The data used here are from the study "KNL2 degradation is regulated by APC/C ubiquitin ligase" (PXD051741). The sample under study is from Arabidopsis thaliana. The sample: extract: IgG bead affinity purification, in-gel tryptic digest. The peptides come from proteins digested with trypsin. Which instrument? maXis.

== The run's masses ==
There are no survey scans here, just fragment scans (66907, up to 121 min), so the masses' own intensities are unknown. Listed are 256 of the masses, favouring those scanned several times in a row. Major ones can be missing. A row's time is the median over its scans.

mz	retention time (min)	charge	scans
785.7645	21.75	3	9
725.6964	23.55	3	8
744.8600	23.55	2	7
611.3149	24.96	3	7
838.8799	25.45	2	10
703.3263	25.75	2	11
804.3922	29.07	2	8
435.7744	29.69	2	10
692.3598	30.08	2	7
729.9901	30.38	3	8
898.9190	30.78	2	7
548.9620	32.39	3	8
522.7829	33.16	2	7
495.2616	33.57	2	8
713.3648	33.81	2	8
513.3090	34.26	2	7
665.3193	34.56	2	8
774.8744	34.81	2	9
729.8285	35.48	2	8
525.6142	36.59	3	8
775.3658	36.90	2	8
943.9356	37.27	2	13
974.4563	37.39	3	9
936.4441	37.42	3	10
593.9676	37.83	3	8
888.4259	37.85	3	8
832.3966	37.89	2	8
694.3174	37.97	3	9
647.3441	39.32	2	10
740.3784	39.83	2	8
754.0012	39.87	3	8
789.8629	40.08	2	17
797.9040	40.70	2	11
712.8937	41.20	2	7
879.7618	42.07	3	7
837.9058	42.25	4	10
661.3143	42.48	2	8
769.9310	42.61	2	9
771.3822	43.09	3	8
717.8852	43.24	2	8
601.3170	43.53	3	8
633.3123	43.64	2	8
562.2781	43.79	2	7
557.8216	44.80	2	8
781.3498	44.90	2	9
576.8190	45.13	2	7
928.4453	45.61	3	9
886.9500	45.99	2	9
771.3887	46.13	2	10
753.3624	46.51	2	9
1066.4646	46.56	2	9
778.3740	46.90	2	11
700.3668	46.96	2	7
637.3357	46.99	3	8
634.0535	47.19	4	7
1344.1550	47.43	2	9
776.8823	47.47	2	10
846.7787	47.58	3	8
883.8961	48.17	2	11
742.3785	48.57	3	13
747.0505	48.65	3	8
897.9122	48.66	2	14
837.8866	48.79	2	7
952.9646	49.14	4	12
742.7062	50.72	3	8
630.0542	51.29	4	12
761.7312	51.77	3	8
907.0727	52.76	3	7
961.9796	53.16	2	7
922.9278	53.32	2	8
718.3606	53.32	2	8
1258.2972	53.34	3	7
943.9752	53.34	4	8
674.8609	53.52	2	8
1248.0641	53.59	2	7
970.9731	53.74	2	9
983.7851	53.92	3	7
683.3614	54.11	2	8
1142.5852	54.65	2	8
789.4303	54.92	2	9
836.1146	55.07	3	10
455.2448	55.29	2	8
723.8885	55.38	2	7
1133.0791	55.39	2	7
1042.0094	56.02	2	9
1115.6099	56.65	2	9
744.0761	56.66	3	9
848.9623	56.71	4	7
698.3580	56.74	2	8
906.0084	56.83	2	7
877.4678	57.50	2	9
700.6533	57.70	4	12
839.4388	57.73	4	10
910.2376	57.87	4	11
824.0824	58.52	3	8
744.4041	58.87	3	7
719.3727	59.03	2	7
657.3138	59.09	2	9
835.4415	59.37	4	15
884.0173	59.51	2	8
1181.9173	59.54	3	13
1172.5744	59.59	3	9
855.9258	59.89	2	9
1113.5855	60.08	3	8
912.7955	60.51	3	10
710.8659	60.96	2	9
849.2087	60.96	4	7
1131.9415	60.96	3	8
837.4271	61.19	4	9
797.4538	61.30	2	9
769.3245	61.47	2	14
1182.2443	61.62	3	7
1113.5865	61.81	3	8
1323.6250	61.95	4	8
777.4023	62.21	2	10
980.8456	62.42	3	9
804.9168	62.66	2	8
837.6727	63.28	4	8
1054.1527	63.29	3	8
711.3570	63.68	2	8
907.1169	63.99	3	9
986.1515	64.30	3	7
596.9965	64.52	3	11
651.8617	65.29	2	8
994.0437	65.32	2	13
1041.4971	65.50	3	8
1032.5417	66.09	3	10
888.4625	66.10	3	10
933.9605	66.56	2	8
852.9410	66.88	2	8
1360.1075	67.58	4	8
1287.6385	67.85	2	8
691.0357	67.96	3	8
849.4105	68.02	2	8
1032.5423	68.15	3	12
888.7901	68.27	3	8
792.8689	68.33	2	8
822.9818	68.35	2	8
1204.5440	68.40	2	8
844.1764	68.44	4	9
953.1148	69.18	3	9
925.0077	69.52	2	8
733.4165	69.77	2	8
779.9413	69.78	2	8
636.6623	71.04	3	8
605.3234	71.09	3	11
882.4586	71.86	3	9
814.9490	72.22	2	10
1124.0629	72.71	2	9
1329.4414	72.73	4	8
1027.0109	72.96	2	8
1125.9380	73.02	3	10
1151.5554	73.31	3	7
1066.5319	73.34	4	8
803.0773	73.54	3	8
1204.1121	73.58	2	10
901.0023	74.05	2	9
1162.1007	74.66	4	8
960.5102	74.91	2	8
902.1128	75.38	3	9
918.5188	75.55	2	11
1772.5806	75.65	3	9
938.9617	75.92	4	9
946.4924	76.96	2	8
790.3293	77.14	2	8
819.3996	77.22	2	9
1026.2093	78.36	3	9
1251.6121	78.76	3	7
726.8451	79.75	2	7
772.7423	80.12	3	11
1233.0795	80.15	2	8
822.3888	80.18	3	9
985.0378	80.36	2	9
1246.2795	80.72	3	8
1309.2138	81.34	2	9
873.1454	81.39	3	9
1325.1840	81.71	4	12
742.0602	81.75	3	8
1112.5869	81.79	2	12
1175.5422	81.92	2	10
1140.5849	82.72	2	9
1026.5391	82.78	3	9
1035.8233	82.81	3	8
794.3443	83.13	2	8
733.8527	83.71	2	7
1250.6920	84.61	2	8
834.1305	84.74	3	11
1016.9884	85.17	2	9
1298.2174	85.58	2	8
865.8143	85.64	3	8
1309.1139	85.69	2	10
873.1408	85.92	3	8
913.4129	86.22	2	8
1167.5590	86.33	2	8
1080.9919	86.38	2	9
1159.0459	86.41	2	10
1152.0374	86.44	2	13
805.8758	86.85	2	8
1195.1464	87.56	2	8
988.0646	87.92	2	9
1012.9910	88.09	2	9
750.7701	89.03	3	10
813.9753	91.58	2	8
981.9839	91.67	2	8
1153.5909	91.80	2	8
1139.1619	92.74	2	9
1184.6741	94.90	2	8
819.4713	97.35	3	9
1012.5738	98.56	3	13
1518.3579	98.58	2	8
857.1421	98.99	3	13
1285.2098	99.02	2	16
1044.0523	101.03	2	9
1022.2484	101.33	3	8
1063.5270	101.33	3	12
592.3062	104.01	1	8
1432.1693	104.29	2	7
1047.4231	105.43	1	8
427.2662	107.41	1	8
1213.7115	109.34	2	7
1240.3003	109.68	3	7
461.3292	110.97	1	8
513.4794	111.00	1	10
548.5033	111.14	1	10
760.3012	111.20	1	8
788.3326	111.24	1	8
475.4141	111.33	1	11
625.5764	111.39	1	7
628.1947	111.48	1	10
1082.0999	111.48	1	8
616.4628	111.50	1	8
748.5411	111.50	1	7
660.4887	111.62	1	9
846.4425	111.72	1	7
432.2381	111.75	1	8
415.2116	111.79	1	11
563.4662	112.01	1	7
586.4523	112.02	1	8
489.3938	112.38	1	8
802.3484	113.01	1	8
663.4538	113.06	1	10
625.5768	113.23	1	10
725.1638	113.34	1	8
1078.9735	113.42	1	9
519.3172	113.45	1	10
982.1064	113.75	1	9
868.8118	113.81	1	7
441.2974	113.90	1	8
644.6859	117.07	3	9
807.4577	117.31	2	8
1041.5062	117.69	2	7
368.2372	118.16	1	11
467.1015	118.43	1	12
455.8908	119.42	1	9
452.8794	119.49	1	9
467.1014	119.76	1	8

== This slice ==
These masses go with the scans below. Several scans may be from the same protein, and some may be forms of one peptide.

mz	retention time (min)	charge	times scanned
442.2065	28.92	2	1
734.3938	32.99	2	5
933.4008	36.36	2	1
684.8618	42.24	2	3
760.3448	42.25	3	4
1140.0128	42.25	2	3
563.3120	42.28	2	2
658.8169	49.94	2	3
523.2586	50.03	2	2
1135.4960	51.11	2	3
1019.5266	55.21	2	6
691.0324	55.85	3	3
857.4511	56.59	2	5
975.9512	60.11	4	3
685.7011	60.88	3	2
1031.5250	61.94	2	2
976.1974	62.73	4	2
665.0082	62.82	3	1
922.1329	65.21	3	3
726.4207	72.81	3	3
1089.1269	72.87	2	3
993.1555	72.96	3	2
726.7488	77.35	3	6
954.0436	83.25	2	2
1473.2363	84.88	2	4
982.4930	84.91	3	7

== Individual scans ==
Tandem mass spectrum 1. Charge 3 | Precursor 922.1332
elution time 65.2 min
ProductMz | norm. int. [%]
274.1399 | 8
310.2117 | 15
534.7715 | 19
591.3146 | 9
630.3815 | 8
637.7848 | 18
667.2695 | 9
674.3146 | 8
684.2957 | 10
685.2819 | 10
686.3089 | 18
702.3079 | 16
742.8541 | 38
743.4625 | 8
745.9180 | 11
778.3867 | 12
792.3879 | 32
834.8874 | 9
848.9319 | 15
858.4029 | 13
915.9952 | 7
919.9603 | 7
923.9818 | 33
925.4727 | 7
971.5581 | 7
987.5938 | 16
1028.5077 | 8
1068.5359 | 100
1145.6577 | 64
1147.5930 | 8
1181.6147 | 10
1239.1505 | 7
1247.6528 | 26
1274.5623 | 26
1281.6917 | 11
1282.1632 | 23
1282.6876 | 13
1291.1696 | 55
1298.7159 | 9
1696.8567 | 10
Annotated peaks: {"858.4029": "y8", "1068.5359": "y10", "534.7715": "y10^2+", "1181.6147": "y11", "591.3146": "y11^2+", "745.9180": "y14^2+", "1274.5623": "b11", "637.7848": "b11^2+", "686.3089": "b12^2+", "742.8541": "b13^2+", "792.3879": "b14^2+", "1696.8567": "b15", "848.9319": "b15^2+", "310.2117": "internal-PLV"}
Rank 1: FTLLC[Carbamidomethyl]HAAC[Carbamidomethyl]EAPLVLPLGGFTYGEK
Probability correct: 0.90
Protein: Starch synthase 1, chloroplastic/amyloplastic (SS1, Q9FNF2)

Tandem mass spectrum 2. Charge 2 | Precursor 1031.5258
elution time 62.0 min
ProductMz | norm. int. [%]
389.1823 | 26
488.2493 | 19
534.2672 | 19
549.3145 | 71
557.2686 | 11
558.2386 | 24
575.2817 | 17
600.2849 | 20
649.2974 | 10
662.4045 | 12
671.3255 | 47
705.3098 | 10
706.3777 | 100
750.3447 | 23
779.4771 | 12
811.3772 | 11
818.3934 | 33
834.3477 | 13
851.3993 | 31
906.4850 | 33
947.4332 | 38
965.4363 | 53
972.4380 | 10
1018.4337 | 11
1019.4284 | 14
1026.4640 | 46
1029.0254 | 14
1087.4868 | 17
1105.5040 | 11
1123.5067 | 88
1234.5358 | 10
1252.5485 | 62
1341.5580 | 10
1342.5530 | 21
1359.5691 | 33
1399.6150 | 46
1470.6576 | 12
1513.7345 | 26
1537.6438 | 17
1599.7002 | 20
Annotated peaks: {"549.3145": "y5", "662.4045": "y6", "906.4850": "y8", "779.4771": "b7", "1513.7345": "b13"}
Rank 1: ELGLPIRPEC[Trioxidation]PM[Oxidation]IGFIGR
Probability correct: 0.35
Protein: Starch synthase 1, chloroplastic/amyloplastic (SS1, Q9FNF2), if the peptide is right

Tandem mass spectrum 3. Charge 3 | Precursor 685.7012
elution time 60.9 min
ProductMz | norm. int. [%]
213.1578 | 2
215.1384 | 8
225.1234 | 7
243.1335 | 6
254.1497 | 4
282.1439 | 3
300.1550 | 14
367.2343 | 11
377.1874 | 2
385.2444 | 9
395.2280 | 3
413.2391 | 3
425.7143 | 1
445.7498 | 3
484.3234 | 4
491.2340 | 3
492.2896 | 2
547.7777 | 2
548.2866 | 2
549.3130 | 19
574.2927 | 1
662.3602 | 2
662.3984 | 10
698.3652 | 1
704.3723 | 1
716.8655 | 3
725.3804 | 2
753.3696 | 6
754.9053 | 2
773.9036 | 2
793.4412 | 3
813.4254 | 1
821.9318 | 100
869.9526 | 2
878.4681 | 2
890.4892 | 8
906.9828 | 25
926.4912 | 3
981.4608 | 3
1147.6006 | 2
Annotated peaks: {"492.2896": "y4", "549.3130": "y5", "662.3984": "y6", "793.4412": "y7", "890.4892": "y8", "445.7498": "y8^2+", "716.8655": "y12^2+", "821.9318": "y14^2+", "878.4681": "y15^2+", "906.9828": "y16^2+", "243.1335": "b2", "300.1550": "b3", "413.2391": "b4", "813.4254": "y14-NH3^2+", "869.9526": "y15-NH3^2+", "225.1234": "b2-H2O", "282.1439": "b3-H2O", "395.2280": "b4-H2O", "1147.6006": "b10-H2O", "215.1384": "a2", "385.2444": "a4", "753.3696": "internal-PIRPEC[Carbamidomethyl]"}
Rank 1: ELGLPIRPEC[Carbamidomethyl]PMIGFIGR
Probability correct: 0.99
Protein: Starch synthase 1, chloroplastic/amyloplastic (SS1, Q9FNF2)

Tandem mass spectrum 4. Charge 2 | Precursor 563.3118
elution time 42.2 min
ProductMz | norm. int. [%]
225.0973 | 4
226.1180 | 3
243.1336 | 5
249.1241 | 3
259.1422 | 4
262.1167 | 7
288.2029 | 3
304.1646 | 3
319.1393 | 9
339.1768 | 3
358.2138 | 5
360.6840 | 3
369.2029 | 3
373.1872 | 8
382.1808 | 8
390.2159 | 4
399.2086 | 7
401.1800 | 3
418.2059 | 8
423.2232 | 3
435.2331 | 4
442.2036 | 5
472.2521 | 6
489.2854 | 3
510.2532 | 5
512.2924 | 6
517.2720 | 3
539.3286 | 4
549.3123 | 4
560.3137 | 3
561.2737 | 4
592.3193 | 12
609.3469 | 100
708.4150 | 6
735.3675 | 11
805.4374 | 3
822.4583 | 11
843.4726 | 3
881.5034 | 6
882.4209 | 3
Annotated peaks: {"399.2086": "y3", "512.2924": "y4", "609.3469": "y5", "708.4150": "y6", "822.4583": "y7", "304.1646": "b3", "418.2059": "b4", "517.2720": "b5", "382.1808": "y3-NH3", "592.3193": "y5-NH3", "805.4374": "y7-NH3", "401.1800": "b4-NH3", "225.0973": "internal-SH", "262.1167": "internal-FN", "319.1393": "internal-GFN", "435.2331": "internal-PISH"}
Rank 1: VGFNVPISHR
Probability correct: 0.99
Protein: Starch synthase 1, chloroplastic/amyloplastic (SS1, Q9FNF2)

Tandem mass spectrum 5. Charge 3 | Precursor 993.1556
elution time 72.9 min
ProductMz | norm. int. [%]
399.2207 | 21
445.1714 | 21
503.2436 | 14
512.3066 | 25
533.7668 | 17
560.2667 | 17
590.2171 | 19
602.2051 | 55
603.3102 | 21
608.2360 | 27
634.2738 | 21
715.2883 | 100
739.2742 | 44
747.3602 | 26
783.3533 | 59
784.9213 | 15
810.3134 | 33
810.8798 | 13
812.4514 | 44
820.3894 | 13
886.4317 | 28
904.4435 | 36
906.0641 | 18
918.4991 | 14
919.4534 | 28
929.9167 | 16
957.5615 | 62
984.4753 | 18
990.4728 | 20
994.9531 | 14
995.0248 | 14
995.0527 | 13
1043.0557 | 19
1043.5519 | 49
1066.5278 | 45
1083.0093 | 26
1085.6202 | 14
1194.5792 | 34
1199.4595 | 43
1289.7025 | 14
Annotated peaks: {"503.2436": "y5", "560.2667": "y6", "820.3894": "y8", "919.4534": "y9", "1066.5278": "y10", "533.7668": "y10^2+", "1194.5792": "y11", "399.2207": "b4", "512.3066": "b5", "812.4514": "b8"}
Rank 1: GIDLIQTAGPDLM[Oxidation]VDDIQFVM[Oxidation]LGSGDPK
Probability correct: 0.90
Protein: Starch synthase 1, chloroplastic/amyloplastic (SS1, Q9FNF2)

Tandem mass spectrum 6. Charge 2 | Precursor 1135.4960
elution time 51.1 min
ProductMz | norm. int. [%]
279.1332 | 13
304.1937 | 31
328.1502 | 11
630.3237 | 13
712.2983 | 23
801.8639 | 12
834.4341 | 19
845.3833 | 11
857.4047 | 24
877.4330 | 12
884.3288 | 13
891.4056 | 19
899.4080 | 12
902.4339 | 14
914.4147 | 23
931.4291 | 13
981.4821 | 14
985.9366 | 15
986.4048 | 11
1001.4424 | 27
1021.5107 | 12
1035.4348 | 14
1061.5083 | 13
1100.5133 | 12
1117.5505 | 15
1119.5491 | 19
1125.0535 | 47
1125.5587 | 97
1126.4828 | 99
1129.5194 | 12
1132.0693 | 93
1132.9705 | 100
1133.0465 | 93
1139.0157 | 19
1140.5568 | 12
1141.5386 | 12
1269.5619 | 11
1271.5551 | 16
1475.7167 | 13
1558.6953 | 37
Annotated peaks: {"914.4147": "y6", "1001.4424": "y7", "1100.5133": "y8", "1558.6953": "y13", "1035.4348": "y17^2+", "712.2983": "b6", "1269.5619": "b12", "1126.4828": "prec-H2O^2+"}
Rank 1: VTVNC[Trioxidation]FGGSQEVSFYHEYR
Probability correct: 0.35
Protein: Starch synthase 1, chloroplastic/amyloplastic (SS1, Q9FNF2), if the peptide is right

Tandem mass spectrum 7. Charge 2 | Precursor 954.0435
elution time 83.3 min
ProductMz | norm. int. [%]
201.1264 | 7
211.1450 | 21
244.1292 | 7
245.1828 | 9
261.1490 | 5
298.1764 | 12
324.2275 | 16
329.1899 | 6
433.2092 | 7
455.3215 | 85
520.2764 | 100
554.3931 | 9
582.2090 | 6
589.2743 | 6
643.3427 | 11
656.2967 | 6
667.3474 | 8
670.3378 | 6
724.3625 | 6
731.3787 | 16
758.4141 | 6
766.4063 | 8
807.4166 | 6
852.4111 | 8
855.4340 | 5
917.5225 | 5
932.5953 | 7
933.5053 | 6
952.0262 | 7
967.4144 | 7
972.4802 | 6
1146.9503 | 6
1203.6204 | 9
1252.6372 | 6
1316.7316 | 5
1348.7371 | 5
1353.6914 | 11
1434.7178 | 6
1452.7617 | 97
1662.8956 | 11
Annotated peaks: {"245.1828": "y2", "455.3215": "y4", "554.3931": "y5", "932.5953": "y9", "201.1264": "b2", "1353.6914": "b12", "1452.7617": "b13", "1662.8956": "b15", "766.4063": "b14-H2O^2+", "211.1450": "internal-PI", "324.2275": "internal-PIL"}
Rank 1: SLFLVNDWHAGLVPILL
Probability correct: 0.75
Protein: Starch synthase 1, chloroplastic/amyloplastic (SS1, Q9FNF2), if the peptide is right

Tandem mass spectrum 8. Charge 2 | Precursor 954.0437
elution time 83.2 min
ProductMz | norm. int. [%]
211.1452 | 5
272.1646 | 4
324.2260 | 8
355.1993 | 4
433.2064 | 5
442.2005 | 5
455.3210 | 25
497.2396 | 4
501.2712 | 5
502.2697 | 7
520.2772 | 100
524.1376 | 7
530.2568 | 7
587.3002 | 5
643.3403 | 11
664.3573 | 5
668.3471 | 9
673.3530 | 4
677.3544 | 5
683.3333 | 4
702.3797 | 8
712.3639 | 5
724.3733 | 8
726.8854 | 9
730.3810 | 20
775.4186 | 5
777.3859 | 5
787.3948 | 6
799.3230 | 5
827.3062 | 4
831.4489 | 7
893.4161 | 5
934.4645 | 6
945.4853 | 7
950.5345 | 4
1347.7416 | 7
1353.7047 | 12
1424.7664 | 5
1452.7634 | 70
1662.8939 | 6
Annotated peaks: {"455.3210": "y4", "1347.7416": "y12", "1353.7047": "b12", "677.3544": "b12^2+", "1452.7634": "b13", "726.8854": "b13^2+", "775.4186": "b14^2+", "1662.8939": "b15", "668.3471": "b12-H2O^2+", "1424.7664": "a13", "324.2260": "internal-PIL"}
Rank 1: SLFLVNDWHAGLVPILL
Probability correct: 0.65
Protein: Starch synthase 1, chloroplastic/amyloplastic (SS1, Q9FNF2), if the peptide is right

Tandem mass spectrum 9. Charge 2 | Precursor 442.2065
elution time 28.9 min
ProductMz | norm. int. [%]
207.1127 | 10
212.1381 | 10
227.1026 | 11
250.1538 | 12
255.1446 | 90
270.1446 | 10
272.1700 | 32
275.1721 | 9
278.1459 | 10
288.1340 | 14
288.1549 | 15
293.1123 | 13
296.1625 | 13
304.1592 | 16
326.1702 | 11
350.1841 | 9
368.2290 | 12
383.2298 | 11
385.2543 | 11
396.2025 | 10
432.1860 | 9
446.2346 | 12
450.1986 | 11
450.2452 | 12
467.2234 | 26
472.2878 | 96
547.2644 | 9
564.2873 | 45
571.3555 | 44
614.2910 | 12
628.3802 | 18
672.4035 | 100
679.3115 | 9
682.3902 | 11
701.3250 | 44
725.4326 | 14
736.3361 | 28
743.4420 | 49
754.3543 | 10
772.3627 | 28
Annotated peaks: {"450.2452": "y3", "564.2873": "y4", "679.3115": "y5", "736.3361": "y6", "547.2644": "y4-NH3"}
Rank 1: FGDNQFR
Probability correct: 0.85
Protein: Starch synthase 1, chloroplastic/amyloplastic (SS1, Q9FNF2)

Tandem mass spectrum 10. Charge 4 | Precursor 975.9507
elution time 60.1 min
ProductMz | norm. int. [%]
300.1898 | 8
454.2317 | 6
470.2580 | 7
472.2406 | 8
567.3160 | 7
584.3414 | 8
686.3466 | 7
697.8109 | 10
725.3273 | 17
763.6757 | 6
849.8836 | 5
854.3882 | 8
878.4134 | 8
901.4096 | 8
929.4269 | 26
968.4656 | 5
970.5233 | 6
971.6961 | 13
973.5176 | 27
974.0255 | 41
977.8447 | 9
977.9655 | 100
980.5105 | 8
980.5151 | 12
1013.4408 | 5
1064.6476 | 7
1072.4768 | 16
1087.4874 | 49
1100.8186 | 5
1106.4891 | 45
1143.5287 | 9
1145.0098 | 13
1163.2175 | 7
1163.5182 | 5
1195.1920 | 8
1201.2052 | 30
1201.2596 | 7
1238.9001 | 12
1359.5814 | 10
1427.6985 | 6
Annotated peaks: {"1013.4408": "y9", "697.8109": "y12^2+", "1087.4874": "y19^2+", "725.3273": "y19^3+", "1359.5814": "y23^2+", "1072.4768": "y28^3+", "1201.2052": "y32^3+", "1238.9001": "y33^3+", "929.4269": "y33^4+", "300.1898": "b3", "472.2406": "b5", "970.5233": "b10", "1427.6985": "b14", "454.2317": "b5-H2O", "567.3160": "b6-H2O", "971.6961": "prec-NH3^4+"}
Rank 1: SVIN[Deamidated]GITNGINVDEWNPSTDEHIPFHYSADDVSEK
Probability correct: 0.55
Alternative assignments: SVINGITN[Deamidated]GINVDEWNPSTDEHIPFHYSADDVSEK - 0.30
Positional isomers that this scan does not fully resolve.
Protein: Starch synthase 1, chloroplastic/amyloplastic (SS1, Q9FNF2)

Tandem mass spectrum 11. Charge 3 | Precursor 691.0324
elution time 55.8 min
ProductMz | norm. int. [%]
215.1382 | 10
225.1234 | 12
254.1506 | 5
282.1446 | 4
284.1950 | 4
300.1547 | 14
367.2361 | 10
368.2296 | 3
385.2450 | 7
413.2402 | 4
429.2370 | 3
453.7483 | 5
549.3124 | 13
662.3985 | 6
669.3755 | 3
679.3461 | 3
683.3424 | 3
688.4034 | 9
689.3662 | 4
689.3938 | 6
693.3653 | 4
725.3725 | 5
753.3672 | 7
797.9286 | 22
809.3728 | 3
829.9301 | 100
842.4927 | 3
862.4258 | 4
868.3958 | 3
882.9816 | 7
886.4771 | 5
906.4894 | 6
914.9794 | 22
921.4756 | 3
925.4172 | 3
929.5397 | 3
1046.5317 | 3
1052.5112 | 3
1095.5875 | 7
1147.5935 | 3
Relative to scan 3, the neutral mass is about 15.99 Da heavier. Shared peaks include that scan's b3, b4, y5 and y6. Shifted by that mass, divided by the ion's charge: that scan's y8 to 906.4894, y8^2+ to 453.7483, y14^2+ to 829.9301, y15^2+ to 886.4771, y16^2+ to 914.9794.
Annotated peaks: {"549.3124": "y5", "662.3985": "y6", "906.4894": "y8", "453.7483": "y8^2+", "829.9301": "y14^2+", "886.4771": "y15^2+", "914.9794": "y16^2+", "300.1547": "b3", "413.2402": "b4", "842.4927": "y8-CH4SO", "797.9286": "y14-CH4SO^2+", "882.9816": "y16-CH4SO^2+", "225.1234": "b2-H2O", "282.1446": "b3-H2O", "1147.5935": "b10-H2O", "215.1382": "a2", "385.2450": "a4", "284.1950": "internal-LGL", "753.3672": "internal-PIRPEC[Carbamidomethyl]"}
Rank 1: ELGLPIRPEC[Carbamidomethyl]PM[Oxidation]IGFIGR
Probability correct: 0.90
Protein: Starch synthase 1, chloroplastic/amyloplastic (SS1, Q9FNF2)

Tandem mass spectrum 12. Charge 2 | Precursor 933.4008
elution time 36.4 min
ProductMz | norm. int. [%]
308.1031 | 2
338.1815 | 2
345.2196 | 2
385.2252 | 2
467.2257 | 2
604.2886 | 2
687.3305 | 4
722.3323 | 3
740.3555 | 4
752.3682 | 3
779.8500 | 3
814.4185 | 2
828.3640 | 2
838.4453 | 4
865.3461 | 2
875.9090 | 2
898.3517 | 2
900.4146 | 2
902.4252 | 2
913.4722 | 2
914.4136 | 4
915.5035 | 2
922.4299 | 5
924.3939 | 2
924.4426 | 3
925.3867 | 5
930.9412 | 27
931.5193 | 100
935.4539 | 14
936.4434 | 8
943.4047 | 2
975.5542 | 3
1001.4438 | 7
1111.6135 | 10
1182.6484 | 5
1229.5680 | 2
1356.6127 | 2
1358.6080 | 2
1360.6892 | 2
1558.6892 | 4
Annotated peaks: {"338.1815": "y2", "467.2257": "y3", "604.2886": "y4", "914.4136": "y6", "1001.4438": "y7", "1229.5680": "y9", "1558.6892": "y13", "779.8500": "y13^2+", "308.1031": "b2", "865.3461": "b8", "924.3939": "prec-H2O^2+"}
Rank 1: C[Carbamidomethyl]FGGSQEVSFYHEYR
Probability correct: 0.90
Protein: Starch synthase 1, chloroplastic/amyloplastic (SS1, Q9FNF2)

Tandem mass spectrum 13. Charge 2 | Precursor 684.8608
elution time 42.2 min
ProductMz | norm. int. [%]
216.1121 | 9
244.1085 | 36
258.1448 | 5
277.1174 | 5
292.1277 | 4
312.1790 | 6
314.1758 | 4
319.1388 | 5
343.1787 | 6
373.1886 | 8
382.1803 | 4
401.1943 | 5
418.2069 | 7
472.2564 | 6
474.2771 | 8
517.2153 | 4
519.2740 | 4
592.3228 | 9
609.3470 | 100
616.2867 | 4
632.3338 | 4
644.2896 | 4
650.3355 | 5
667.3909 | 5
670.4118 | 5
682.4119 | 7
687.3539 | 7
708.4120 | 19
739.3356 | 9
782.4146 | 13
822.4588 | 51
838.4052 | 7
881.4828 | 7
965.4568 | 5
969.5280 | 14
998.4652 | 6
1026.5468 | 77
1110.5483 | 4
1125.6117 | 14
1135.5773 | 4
Compared with scan 4, the neutral mass is about 243.10 Da heavier. The peaks in common include scan 4's y5, y6 and y7.
Annotated peaks: {"312.1790": "y2", "609.3470": "y5", "708.4120": "y6", "822.4588": "y7", "969.5280": "y8", "1026.5468": "y9", "1125.6117": "y10", "244.1085": "b2", "343.1787": "b3", "592.3228": "y5-NH3", "644.2896": "b6-NH3", "216.1121": "a2", "319.1388": "internal-GFN", "418.2069": "internal-VGFN"}
Rank 1: GWVGFNVPISHR
Probability correct: 0.99
Protein: Starch synthase 1, chloroplastic/amyloplastic (SS1, Q9FNF2)

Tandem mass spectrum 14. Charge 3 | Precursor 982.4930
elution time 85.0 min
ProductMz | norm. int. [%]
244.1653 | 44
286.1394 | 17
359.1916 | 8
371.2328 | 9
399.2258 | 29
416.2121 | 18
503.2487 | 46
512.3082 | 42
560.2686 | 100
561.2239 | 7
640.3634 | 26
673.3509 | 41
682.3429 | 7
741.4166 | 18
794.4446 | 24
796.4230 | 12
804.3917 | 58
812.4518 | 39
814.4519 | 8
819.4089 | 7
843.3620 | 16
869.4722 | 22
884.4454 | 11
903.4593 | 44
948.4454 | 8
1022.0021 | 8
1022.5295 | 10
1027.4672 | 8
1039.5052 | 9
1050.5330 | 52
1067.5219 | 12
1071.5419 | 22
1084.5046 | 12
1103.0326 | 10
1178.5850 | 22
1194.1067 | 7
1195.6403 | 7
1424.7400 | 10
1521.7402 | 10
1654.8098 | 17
Compared with scan 5, this peptide measures about 31.99 Da lighter. The peaks in common include that scan's b4, b5, b8, y5 and y6.
Annotated peaks: {"244.1653": "y2", "359.1916": "y3", "416.2121": "y4", "503.2487": "y5", "560.2686": "y6", "673.3509": "y7", "804.3917": "y8", "903.4593": "y9", "1050.5330": "y10", "1178.5850": "y11", "1521.7402": "y14", "1067.5219": "y20^2+", "1103.0326": "y21^2+", "286.1394": "b3", "399.2258": "b4", "512.3082": "b5", "640.3634": "b6", "741.4166": "b7", "812.4518": "b8", "869.4722": "b9", "1424.7400": "b14", "1654.8098": "b16", "794.4446": "b8-H2O"}
Rank 1: GIDLIQTAGPDLMVDDIQFVMLGSGDPK
Probability correct: 0.99
Protein: Starch synthase 1, chloroplastic/amyloplastic (SS1, Q9FNF2)

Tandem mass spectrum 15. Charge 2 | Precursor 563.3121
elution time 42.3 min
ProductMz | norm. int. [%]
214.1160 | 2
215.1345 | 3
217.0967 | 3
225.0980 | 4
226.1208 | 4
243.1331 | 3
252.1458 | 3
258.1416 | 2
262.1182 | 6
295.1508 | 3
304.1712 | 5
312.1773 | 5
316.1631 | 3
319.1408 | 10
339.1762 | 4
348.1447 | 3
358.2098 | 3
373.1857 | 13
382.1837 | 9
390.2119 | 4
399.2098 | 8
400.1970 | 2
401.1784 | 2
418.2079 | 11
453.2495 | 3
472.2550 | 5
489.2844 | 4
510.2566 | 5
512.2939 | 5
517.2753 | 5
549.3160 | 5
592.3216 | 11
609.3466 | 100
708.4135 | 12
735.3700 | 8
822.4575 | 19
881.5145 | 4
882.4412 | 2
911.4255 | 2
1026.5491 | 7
The same precursor as scan 4 and at about the same time. Recurring here: that scan's b4, b5, y3, y4, y5, y6 and y7.
Annotated peaks: {"312.1773": "y2", "399.2098": "y3", "512.2939": "y4", "609.3466": "y5", "708.4135": "y6", "822.4575": "y7", "1026.5491": "y9", "418.2079": "b4", "517.2753": "b5", "295.1508": "y2-NH3", "382.1837": "y3-NH3", "592.3216": "y5-NH3", "400.1970": "b4-H2O", "401.1784": "b4-NH3", "390.2119": "a4", "489.2844": "a5", "225.0980": "internal-SH", "262.1182": "internal-FN", "319.1408": "internal-GFN"}
Rank 1: VGFNVPISHR
Probability correct: 0.99
Protein: Starch synthase 1, chloroplastic/amyloplastic (SS1, Q9FNF2)

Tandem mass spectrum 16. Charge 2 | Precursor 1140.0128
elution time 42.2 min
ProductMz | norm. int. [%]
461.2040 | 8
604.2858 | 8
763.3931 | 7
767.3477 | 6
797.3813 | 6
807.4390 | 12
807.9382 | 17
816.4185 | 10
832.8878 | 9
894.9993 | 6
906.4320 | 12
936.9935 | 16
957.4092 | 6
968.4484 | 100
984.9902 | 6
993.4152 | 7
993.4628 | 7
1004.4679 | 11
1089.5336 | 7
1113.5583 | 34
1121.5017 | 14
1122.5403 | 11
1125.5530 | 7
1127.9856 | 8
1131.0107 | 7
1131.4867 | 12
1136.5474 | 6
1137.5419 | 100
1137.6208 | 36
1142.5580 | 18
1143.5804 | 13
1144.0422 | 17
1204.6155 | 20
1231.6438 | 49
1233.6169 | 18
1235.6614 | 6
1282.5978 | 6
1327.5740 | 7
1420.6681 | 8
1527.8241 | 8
Annotated peaks: {"604.2858": "y4", "767.3477": "y5", "1131.0107": "prec-H2O^2+", "1131.4867": "prec-NH3^2+"}
Rank 1: VTVNC[Carbamidomethyl]FGGSQEVSFYHEYR
Probability correct: 0.60
Protein: Starch synthase 1, chloroplastic/amyloplastic (SS1, Q9FNF2), if the peptide is right

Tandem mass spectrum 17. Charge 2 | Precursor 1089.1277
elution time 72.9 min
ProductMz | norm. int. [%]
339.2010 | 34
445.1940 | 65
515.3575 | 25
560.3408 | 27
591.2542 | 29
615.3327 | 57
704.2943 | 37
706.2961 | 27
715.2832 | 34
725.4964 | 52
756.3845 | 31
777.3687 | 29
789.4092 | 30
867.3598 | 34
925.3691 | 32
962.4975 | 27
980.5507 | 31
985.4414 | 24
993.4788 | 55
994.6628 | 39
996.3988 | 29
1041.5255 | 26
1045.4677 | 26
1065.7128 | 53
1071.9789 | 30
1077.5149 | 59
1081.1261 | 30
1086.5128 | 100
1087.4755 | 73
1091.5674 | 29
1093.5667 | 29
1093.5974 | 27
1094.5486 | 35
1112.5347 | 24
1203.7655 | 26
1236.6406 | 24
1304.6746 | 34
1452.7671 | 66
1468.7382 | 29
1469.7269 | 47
Annotated peaks: {"515.3575": "y5", "725.4964": "y7", "994.6628": "y10", "1065.7128": "y11", "560.3408": "b5", "789.4092": "b7", "1112.5347": "b9", "1452.7671": "b13", "980.5507": "b18^2+", "1094.5486": "b9-H2O"}
Rank 1: SLFLVNDWHAGLVPILLAAK
Probability correct: 0.90
Protein: Starch synthase 1, chloroplastic/amyloplastic (SS1, Q9FNF2)

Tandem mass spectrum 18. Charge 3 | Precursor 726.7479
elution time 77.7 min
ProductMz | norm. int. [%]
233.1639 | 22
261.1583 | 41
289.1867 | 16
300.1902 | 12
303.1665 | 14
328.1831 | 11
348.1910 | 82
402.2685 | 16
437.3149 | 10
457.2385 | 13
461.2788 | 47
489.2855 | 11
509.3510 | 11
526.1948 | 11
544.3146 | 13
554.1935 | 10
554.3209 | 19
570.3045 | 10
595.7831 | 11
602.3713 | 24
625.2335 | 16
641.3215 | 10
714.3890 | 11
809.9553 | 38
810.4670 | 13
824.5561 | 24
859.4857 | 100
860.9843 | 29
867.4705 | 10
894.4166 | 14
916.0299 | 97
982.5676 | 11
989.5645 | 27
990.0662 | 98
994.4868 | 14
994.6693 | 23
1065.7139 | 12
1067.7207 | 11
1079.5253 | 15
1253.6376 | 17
Annotated peaks: {"289.1867": "y3", "402.2685": "y4", "824.5561": "y8", "994.6693": "y10", "1065.7139": "y11", "809.9553": "y15^2+", "859.4857": "y16^2+", "916.0299": "y17^2+", "989.5645": "y18^2+", "348.1910": "b3", "461.2788": "b4", "233.1639": "internal-LF-CO", "261.1583": "internal-LF", "437.3149": "internal-PILL"}
Rank 1: SLFLVN[Deamidated]DWHAGLVPILLAAK
Probability correct: 0.80
Protein: Starch synthase 1, chloroplastic/amyloplastic (SS1, Q9FNF2), if the peptide is right

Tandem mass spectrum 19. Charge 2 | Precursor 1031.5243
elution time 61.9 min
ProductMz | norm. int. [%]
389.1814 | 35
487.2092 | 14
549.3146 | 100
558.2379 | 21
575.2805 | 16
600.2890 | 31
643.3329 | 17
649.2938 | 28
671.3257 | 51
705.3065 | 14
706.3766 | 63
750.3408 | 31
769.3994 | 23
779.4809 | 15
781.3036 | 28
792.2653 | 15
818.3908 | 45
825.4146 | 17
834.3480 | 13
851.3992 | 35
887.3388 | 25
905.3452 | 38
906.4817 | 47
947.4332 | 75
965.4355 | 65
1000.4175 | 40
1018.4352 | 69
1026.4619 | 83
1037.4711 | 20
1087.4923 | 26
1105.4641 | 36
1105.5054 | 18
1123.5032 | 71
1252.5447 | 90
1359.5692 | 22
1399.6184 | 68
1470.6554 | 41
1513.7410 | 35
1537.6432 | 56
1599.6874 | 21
Annotated peaks: {"549.3146": "y5", "906.4817": "y8", "825.4146": "y14^2+", "779.4809": "b7", "1513.7410": "b13"}
Rank 1: ELGLPIRPEC[Trioxidation]PM[Oxidation]IGFIGR
Probability correct: 0.35
Protein: Starch synthase 1, chloroplastic/amyloplastic (SS1, Q9FNF2), if the peptide is right

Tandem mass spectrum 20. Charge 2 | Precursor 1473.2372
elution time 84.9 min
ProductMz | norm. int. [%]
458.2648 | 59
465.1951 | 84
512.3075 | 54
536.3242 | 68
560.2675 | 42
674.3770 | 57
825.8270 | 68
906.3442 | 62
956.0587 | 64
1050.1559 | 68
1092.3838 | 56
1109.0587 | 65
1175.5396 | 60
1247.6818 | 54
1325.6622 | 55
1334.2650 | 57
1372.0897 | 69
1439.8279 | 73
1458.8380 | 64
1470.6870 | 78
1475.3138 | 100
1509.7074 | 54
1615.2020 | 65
Annotated peaks: {"560.2675": "y6", "512.3075": "b5", "1325.6622": "b13"}
Rank 1: GIDLIQTAGPDLMVDDIQFVMLGSGDPK
Probability correct: 0.60
Protein: Starch synthase 1, chloroplastic/amyloplastic (SS1, Q9FNF2), if the peptide is right

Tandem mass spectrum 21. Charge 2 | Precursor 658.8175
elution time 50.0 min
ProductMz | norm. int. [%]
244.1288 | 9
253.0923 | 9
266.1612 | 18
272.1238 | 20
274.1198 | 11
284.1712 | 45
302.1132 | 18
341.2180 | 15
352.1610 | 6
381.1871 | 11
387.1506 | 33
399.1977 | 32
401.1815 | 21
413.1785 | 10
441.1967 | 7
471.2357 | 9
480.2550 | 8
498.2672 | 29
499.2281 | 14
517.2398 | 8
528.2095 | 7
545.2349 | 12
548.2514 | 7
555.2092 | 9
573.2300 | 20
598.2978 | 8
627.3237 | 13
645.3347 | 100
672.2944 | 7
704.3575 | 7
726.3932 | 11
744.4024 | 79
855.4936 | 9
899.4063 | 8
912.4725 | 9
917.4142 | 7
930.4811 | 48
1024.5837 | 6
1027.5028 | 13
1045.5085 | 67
Annotated peaks: {"284.1712": "y2", "399.1977": "y3", "498.2672": "y4", "645.3347": "y5", "744.4024": "y6", "930.4811": "y7", "1045.5085": "y8", "272.1238": "b3", "387.1506": "b4", "573.2300": "b5", "672.2944": "b6", "266.1612": "y2-H2O", "381.1871": "y3-H2O", "480.2550": "y4-H2O", "627.3237": "y5-H2O", "726.3932": "y6-H2O", "912.4725": "y7-H2O", "1027.5028": "y8-H2O", "244.1288": "a3", "545.2349": "a5", "253.0923": "internal-DH", "274.1198": "internal-DW-CO", "302.1132": "internal-DW", "352.1610": "internal-VDH", "401.1815": "internal-VDW", "499.2281": "internal-FVDH", "548.2514": "internal-DWVF"}
Rank 1: DGVDWVFVDHK
Probability correct: 0.99
Protein: Starch synthase 1, chloroplastic/amyloplastic (SS1, Q9FNF2)

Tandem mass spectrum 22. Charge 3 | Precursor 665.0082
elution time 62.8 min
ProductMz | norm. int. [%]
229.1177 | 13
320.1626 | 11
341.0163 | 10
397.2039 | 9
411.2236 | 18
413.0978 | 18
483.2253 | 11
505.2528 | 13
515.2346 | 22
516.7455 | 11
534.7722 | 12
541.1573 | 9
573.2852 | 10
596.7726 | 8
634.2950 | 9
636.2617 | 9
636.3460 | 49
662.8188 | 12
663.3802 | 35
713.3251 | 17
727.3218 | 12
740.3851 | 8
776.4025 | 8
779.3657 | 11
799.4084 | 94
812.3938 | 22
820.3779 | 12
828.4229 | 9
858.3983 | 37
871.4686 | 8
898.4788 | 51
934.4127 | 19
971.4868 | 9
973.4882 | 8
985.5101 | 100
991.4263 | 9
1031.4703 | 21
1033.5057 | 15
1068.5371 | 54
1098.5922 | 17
Relative to scan 1, this peptide measures about 771.38 Da lighter. The peaks in common include that scan's y8, y10 and y10^2+.
Annotated peaks: {"858.3983": "y8", "971.4868": "y9", "1068.5371": "y10", "534.7722": "y10^2+", "713.3251": "b7", "812.3938": "b8", "727.3218": "y6-NH3"}
Rank 1: AAC[Carbamidomethyl]EAPLVLPLGGFTYGEK
Probability correct: 0.90
Protein: Starch synthase 1, chloroplastic/amyloplastic (SS1, Q9FNF2)

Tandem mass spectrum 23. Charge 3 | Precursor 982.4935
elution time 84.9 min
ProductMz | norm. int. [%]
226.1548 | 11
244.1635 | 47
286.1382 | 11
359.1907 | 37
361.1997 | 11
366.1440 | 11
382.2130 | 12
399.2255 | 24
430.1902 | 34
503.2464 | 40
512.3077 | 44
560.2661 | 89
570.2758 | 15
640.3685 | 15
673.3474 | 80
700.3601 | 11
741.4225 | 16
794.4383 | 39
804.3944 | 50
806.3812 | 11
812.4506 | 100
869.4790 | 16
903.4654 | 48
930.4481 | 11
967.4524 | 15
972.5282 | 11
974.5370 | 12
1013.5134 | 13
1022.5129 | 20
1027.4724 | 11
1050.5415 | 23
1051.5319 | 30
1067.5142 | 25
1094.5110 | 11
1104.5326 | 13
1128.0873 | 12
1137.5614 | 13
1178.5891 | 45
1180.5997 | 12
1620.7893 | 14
Same precursor as scan 14 and at about the same time. The peaks in common include that scan's y5, y6, y7, y8, y9, y10, y11 and y20^2+.
Annotated peaks: {"244.1635": "y2", "359.1907": "y3", "503.2464": "y5", "560.2661": "y6", "673.3474": "y7", "804.3944": "y8", "903.4654": "y9", "1050.5415": "y10", "1178.5891": "y11", "1620.7893": "y15", "1067.5142": "y20^2+", "286.1382": "b3", "399.2255": "b4", "512.3077": "b5", "640.3685": "b6", "741.4225": "b7", "812.4506": "b8", "869.4790": "b9", "226.1548": "y2-H2O", "1094.5110": "y21-NH3^2+", "794.4383": "b8-H2O"}
Rank 1: GIDLIQTAGPDLMVDDIQFVMLGSGDPK
Probability correct: 0.99
Protein: Starch synthase 1, chloroplastic/amyloplastic (SS1, Q9FNF2)

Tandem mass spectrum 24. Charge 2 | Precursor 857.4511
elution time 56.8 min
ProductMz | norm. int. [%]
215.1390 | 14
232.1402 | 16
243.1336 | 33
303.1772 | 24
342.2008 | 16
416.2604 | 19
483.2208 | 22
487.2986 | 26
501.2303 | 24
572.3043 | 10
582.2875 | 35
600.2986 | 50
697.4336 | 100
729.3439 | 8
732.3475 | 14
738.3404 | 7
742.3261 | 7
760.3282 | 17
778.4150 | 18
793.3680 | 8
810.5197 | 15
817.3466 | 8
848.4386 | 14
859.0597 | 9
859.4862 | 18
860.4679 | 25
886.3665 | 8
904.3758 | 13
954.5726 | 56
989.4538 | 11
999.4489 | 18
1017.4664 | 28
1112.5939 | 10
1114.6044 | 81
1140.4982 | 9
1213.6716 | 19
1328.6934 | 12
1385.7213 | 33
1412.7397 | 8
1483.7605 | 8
Annotated peaks: {"232.1402": "y2", "303.1772": "y3", "416.2604": "y4", "487.2986": "y5", "697.4336": "y7", "810.5197": "y8", "954.5726": "y10", "1114.6044": "y11", "1213.6716": "y12", "1328.6934": "y13", "1385.7213": "y14", "778.4150": "y16^2+", "501.2303": "b6", "600.2986": "b7", "760.3282": "b8", "817.3466": "b9", "904.3758": "b10", "1017.4664": "b11", "483.2208": "b6-H2O", "582.2875": "b7-H2O", "886.3665": "b10-H2O", "999.4489": "b11-H2O", "572.3043": "a7", "848.4386": "prec-H2O^2+"}
Rank 1: TGGLGDVC[Carbamidomethyl]GSLPIALAGR
Probability correct: 0.99
Protein: Starch synthase 1, chloroplastic/amyloplastic (SS1, Q9FNF2)

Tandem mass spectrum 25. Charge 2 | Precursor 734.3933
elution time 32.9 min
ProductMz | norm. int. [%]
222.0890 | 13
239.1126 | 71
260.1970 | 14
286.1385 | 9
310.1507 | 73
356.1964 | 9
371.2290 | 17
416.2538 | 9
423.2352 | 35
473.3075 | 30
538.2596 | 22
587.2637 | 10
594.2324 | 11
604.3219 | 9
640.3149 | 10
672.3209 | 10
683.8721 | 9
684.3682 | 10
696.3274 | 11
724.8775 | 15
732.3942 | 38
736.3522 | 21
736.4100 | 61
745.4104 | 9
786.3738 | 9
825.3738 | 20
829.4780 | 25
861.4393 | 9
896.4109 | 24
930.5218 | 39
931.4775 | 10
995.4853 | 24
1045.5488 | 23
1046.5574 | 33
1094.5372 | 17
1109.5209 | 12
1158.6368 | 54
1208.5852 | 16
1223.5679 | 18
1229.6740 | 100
Annotated peaks: {"260.1970": "y2", "473.3075": "y4", "829.4780": "y8", "930.5218": "y9", "1045.5488": "y10", "1158.6368": "y11", "1229.6740": "y12", "683.8721": "y13^2+", "239.1126": "b2", "310.1507": "b3", "423.2352": "b4", "538.2596": "b5", "696.3274": "b7", "825.3738": "b8", "896.4109": "b9", "995.4853": "b10", "1109.5209": "b11", "1208.5852": "b12", "684.3682": "y13^2+ iso1"}
Rank 1: THALDTGEAVNVLK
Probability correct: 0.99
Protein: Starch synthase 1, chloroplastic/amyloplastic (SS1, Q9FNF2)

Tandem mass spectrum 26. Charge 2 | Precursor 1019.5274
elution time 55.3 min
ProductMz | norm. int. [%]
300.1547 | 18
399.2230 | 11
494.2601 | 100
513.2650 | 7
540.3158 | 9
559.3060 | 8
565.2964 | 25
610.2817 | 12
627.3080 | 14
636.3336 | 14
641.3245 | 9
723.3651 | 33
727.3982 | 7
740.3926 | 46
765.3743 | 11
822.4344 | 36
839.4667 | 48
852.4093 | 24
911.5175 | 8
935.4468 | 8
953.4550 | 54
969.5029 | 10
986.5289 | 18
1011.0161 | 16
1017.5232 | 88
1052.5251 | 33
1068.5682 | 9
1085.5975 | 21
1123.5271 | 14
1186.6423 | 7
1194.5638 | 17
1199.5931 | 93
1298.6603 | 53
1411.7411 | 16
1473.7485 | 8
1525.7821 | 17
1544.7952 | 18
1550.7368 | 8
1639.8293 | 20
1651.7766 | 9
Annotated peaks: {"494.2601": "y4", "565.2964": "y5", "636.3336": "y6", "765.3743": "y7", "852.4093": "y8", "953.4550": "y9", "1052.5251": "y10", "1199.5931": "y11", "1298.6603": "y12", "1411.7411": "y13", "1525.7821": "y14", "1639.8293": "y15", "300.1547": "b3", "399.2230": "b4", "513.2650": "b5", "627.3080": "b6", "740.3926": "b7", "839.4667": "b8", "986.5289": "b9", "1085.5975": "b10", "1186.6423": "b11", "1473.7485": "b14", "1544.7952": "b15", "935.4468": "y9-H2O", "641.3245": "y12-NH3^2+", "610.2817": "b6-NH3", "723.3651": "b7-NH3", "822.4344": "b8-NH3", "969.5029": "b9-NH3", "1068.5682": "b10-NH3", "1011.0161": "prec-NH3^2+"}
Rank 1: AEVVNNLVFVTSEAAPYSK
Probability correct: 0.99
Protein: Starch synthase 1, chloroplastic/amyloplastic (SS1, Q9FNF2)

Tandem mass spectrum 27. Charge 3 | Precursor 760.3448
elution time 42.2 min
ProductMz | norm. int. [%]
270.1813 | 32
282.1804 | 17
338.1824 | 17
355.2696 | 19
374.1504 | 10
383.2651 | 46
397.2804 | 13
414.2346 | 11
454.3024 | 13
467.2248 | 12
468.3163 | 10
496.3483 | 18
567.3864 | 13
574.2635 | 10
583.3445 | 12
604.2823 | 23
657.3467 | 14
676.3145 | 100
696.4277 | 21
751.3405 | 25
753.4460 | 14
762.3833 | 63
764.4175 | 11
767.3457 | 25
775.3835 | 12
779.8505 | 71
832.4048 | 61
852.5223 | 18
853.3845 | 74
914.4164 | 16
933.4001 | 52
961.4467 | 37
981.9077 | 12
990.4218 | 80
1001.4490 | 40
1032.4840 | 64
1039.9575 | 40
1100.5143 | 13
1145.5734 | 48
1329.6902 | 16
Compared with scan 12, this peptide measures about 413.23 Da heavier. The peaks in common include that scan's y2, y3, y4, y6, y7 and y13^2+.
Annotated peaks: {"338.1824": "y2", "467.2248": "y3", "604.2823": "y4", "767.3457": "y5", "914.4164": "y6", "1001.4490": "y7", "1100.5143": "y8", "751.3405": "y12^2+", "779.8505": "y13^2+", "853.3845": "y14^2+", "933.4001": "y15^2+", "990.4218": "y16^2+", "1039.9575": "y17^2+", "414.2346": "b4", "574.2635": "b5", "981.9077": "y16-NH3^2+", "282.1804": "b3-H2O", "374.1504": "internal-VNC[Carbamidomethyl]"}
Rank 1: VTVNC[Carbamidomethyl]FGGSQEVSFYHEYR
Probability correct: 0.99
Protein: Starch synthase 1, chloroplastic/amyloplastic (SS1, Q9FNF2)

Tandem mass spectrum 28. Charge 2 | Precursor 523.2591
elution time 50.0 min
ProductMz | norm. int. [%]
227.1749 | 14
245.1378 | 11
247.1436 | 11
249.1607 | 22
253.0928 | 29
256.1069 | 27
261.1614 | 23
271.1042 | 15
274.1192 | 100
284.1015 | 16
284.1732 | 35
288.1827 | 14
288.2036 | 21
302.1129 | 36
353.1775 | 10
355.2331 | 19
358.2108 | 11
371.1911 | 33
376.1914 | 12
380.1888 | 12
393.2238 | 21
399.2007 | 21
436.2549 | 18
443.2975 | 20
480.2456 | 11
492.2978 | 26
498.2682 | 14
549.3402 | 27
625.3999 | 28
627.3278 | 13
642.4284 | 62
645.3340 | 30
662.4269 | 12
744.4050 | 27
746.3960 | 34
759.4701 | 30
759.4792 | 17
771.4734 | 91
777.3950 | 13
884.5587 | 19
Relative to scan 21, the neutral mass is about 271.12 Da lighter. Recurring here: that scan's y2, y3, y4, y5 and y6. Shifted by that mass: that scan's b5 to 302.1129 (b2 here).
Annotated peaks: {"284.1732": "y2", "399.2007": "y3", "498.2682": "y4", "645.3340": "y5", "744.4050": "y6", "302.1129": "b2", "627.3278": "y5-H2O", "284.1015": "b2-H2O", "274.1192": "a2"}
Rank 1: DWVFVDHK
Probability correct: 0.99
Protein: Starch synthase 1, chloroplastic/amyloplastic (SS1, Q9FNF2)

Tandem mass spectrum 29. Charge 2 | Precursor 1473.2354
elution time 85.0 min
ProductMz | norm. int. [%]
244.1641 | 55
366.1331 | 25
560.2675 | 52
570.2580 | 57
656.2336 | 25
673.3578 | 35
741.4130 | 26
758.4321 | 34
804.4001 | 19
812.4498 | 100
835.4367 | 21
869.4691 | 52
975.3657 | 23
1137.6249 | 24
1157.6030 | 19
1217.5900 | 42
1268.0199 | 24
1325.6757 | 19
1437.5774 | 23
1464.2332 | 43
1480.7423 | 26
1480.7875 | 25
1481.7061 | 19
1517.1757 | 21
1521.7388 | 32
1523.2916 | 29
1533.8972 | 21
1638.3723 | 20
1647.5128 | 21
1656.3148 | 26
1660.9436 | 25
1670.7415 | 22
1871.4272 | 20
The same neutral mass as scan 14, at another charge and at about the same time. Shared peaks include scan 14's b7, b8, b9, y2, y6, y7, y8 and y14.
Annotated peaks: {"244.1641": "y2", "560.2675": "y6", "673.3578": "y7", "804.4001": "y8", "1521.7388": "y14", "1217.5900": "y23^2+", "741.4130": "b7", "812.4498": "b8", "869.4691": "b9", "1325.6757": "b13", "1464.2332": "prec-H2O^2+"}
Rank 1: GIDLIQTAGPDLMVDDIQFVMLGSGDPK
Probability correct: 0.90
Protein: Starch synthase 1, chloroplastic/amyloplastic (SS1, Q9FNF2)

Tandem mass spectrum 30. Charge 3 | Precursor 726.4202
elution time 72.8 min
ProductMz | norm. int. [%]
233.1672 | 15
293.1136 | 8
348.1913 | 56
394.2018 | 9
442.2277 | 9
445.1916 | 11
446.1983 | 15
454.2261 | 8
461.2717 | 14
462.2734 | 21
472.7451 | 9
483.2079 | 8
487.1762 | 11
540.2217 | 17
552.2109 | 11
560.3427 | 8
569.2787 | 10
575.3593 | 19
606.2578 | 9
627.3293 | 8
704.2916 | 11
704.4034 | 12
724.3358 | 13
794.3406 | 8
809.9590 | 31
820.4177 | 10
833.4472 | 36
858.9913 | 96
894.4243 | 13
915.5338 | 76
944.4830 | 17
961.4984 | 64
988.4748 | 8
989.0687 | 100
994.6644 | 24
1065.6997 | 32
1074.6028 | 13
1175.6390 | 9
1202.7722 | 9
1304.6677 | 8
Same neutral mass as scan 17, at another charge and at about the same time. Shared peaks include scan 17's b5, y10 and y11.
Annotated peaks: {"994.6644": "y10", "1065.6997": "y11", "858.9913": "y16^2+", "915.5338": "y17^2+", "989.0687": "y18^2+", "348.1913": "b3", "461.2717": "b4", "560.3427": "b5", "442.2277": "internal-LVND"}
Rank 1: SLFLVNDWHAGLVPILLAAK
Probability correct: 0.90
Protein: Starch synthase 1, chloroplastic/amyloplastic (SS1, Q9FNF2)

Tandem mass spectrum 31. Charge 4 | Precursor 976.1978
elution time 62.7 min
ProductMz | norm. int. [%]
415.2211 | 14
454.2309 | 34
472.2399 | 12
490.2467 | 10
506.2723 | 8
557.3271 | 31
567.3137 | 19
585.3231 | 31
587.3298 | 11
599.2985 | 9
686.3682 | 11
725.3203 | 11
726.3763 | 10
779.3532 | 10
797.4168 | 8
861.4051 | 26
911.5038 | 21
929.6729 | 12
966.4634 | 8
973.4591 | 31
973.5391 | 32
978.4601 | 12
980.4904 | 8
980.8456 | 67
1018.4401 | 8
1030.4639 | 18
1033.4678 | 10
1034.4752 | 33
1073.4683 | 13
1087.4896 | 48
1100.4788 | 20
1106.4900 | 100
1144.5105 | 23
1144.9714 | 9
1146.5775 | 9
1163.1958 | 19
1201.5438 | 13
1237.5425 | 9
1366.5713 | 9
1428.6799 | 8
Annotated peaks: {"1087.4896": "y19^2+", "725.3203": "y19^3+", "1144.5105": "y20^2+", "1237.5425": "y21^2+", "1034.4752": "y27^3+", "415.2211": "b4", "472.2399": "b5", "585.3231": "b6", "686.3682": "b7", "1030.4639": "y18-NH3^2+", "454.2309": "b5-H2O", "567.3137": "b6-H2O", "557.3271": "a6"}
Rank 1: SVIN[Deamidated]GITNGINVDEWNPSTDEHIPFHYSADDVSEK via the M+1 peak
Probability correct: 0.60
Protein: Starch synthase 1, chloroplastic/amyloplastic (SS1, Q9FNF2), if the peptide is right

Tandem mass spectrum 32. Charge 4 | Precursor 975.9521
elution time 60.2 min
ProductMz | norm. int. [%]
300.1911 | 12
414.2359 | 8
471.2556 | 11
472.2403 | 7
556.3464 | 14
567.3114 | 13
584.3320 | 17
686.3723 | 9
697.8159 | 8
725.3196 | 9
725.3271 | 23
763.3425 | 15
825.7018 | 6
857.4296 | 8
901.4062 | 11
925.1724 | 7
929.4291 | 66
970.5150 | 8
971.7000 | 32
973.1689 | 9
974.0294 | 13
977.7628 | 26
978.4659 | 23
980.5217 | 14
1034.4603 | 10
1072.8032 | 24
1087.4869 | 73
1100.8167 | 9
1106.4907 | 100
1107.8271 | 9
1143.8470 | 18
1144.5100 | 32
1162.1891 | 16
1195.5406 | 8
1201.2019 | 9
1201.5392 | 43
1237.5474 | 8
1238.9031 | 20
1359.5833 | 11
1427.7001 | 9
Annotated peaks: {"763.3425": "y7", "697.8159": "y12^2+", "1087.4869": "y19^2+", "725.3271": "y19^3+", "1144.5100": "y20^2+", "1237.5474": "y21^2+", "1359.5833": "y23^2+", "977.7628": "y25^3+", "1034.4603": "y27^3+", "1072.8032": "y28^3+", "1106.4907": "y29^3+", "1201.2019": "y32^3+", "1238.9031": "y33^3+", "929.4291": "y33^4+", "300.1911": "b3", "414.2359": "b4", "471.2556": "b5", "584.3320": "b6", "857.4296": "b9", "970.5150": "b10", "1427.7001": "b14", "567.3114": "b6-NH3", "556.3464": "a6", "971.7000": "prec-NH3^4+"}
Rank 1: SVINGITN[Deamidated]GINVDEWNPSTDEHIPFHYSADDVSEK
Probability correct: 0.40
Alternative assignments: SVIN[Deamidated]GITNGINVDEWNPSTDEHIPFHYSADDVSEK - 0.30
Positional isomers that this scan does not fully resolve.
Protein: Starch synthase 1, chloroplastic/amyloplastic (SS1, Q9FNF2), if the peptide is right

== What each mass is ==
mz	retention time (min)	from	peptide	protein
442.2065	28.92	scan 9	FGDNQFR	SS1
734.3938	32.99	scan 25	THALDTGEAVNVLK	SS1
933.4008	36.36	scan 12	C[Carbamidomethyl]FGGSQEVSFYHEYR	SS1
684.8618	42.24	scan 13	GWVGFNVPISHR	SS1
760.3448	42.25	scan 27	VTVNC[Carbamidomethyl]FGGSQEVSFYHEYR	SS1
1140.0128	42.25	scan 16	VTVNC[Carbamidomethyl]FGGSQEVSFYHEYR (uncertain)	SS1, if the peptide is right
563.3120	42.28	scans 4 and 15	VGFNVPISHR	SS1
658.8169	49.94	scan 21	DGVDWVFVDHK	SS1
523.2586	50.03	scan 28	DWVFVDHK	SS1
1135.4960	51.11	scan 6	VTVNC[Trioxidation]FGGSQEVSFYHEYR (only a guess)	SS1, if the peptide is right
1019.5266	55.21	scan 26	AEVVNNLVFVTSEAAPYSK	SS1
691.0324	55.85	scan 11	ELGLPIRPEC[Carbamidomethyl]PM[Oxidation]IGFIGR	SS1
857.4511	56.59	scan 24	TGGLGDVC[Carbamidomethyl]GSLPIALAGR	SS1
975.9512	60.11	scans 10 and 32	SVIN[Deamidated]GITNGINVDEWNPSTDEHIPFHYSADDVSEK (site uncertain)	SS1
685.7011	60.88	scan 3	ELGLPIRPEC[Carbamidomethyl]PMIGFIGR	SS1
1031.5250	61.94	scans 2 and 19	ELGLPIRPEC[Trioxidation]PM[Oxidation]IGFIGR (only a guess)	SS1, if the peptide is right
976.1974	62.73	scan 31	SVIN[Deamidated]GITNGINVDEWNPSTDEHIPFHYSADDVSEK via the M+1 peak (uncertain)	SS1, if the peptide is right
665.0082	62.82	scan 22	AAC[Carbamidomethyl]EAPLVLPLGGFTYGEK	SS1
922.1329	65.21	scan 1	FTLLC[Carbamidomethyl]HAAC[Carbamidomethyl]EAPLVLPLGGFTYGEK	SS1
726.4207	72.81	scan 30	SLFLVNDWHAGLVPILLAAK	SS1
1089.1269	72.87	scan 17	SLFLVNDWHAGLVPILLAAK	SS1
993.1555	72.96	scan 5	GIDLIQTAGPDLM[Oxidation]VDDIQFVM[Oxidation]LGSGDPK	SS1
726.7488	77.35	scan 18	SLFLVN[Deamidated]DWHAGLVPILLAAK (uncertain)	SS1, if the peptide is right
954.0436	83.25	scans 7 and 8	SLFLVNDWHAGLVPILL (uncertain)	SS1, if the peptide is right
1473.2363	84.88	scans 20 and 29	GIDLIQTAGPDLMVDDIQFVMLGSGDPK	SS1
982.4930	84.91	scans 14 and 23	GIDLIQTAGPDLMVDDIQFVMLGSGDPK	SS1

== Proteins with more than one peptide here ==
- Scans 1, 3, 4, 5, 9, 10, 11, 12, 13, 14, 15, 17, 21, 22, 23, 24, 25, 26, 27, 28, 29 and 30: 16 peptides of Starch synthase 1, chloroplastic/amyloplastic (SS1, Q9FNF2). These scans cover residues 138-174, 205-234, 250-301, 354-367, 405-439, 449-466, 472-499 and 517-528 of its 652 residues. Scans 2, 6, 7, 8, 16, 18, 19, 20, 31 and 32 may belong here too.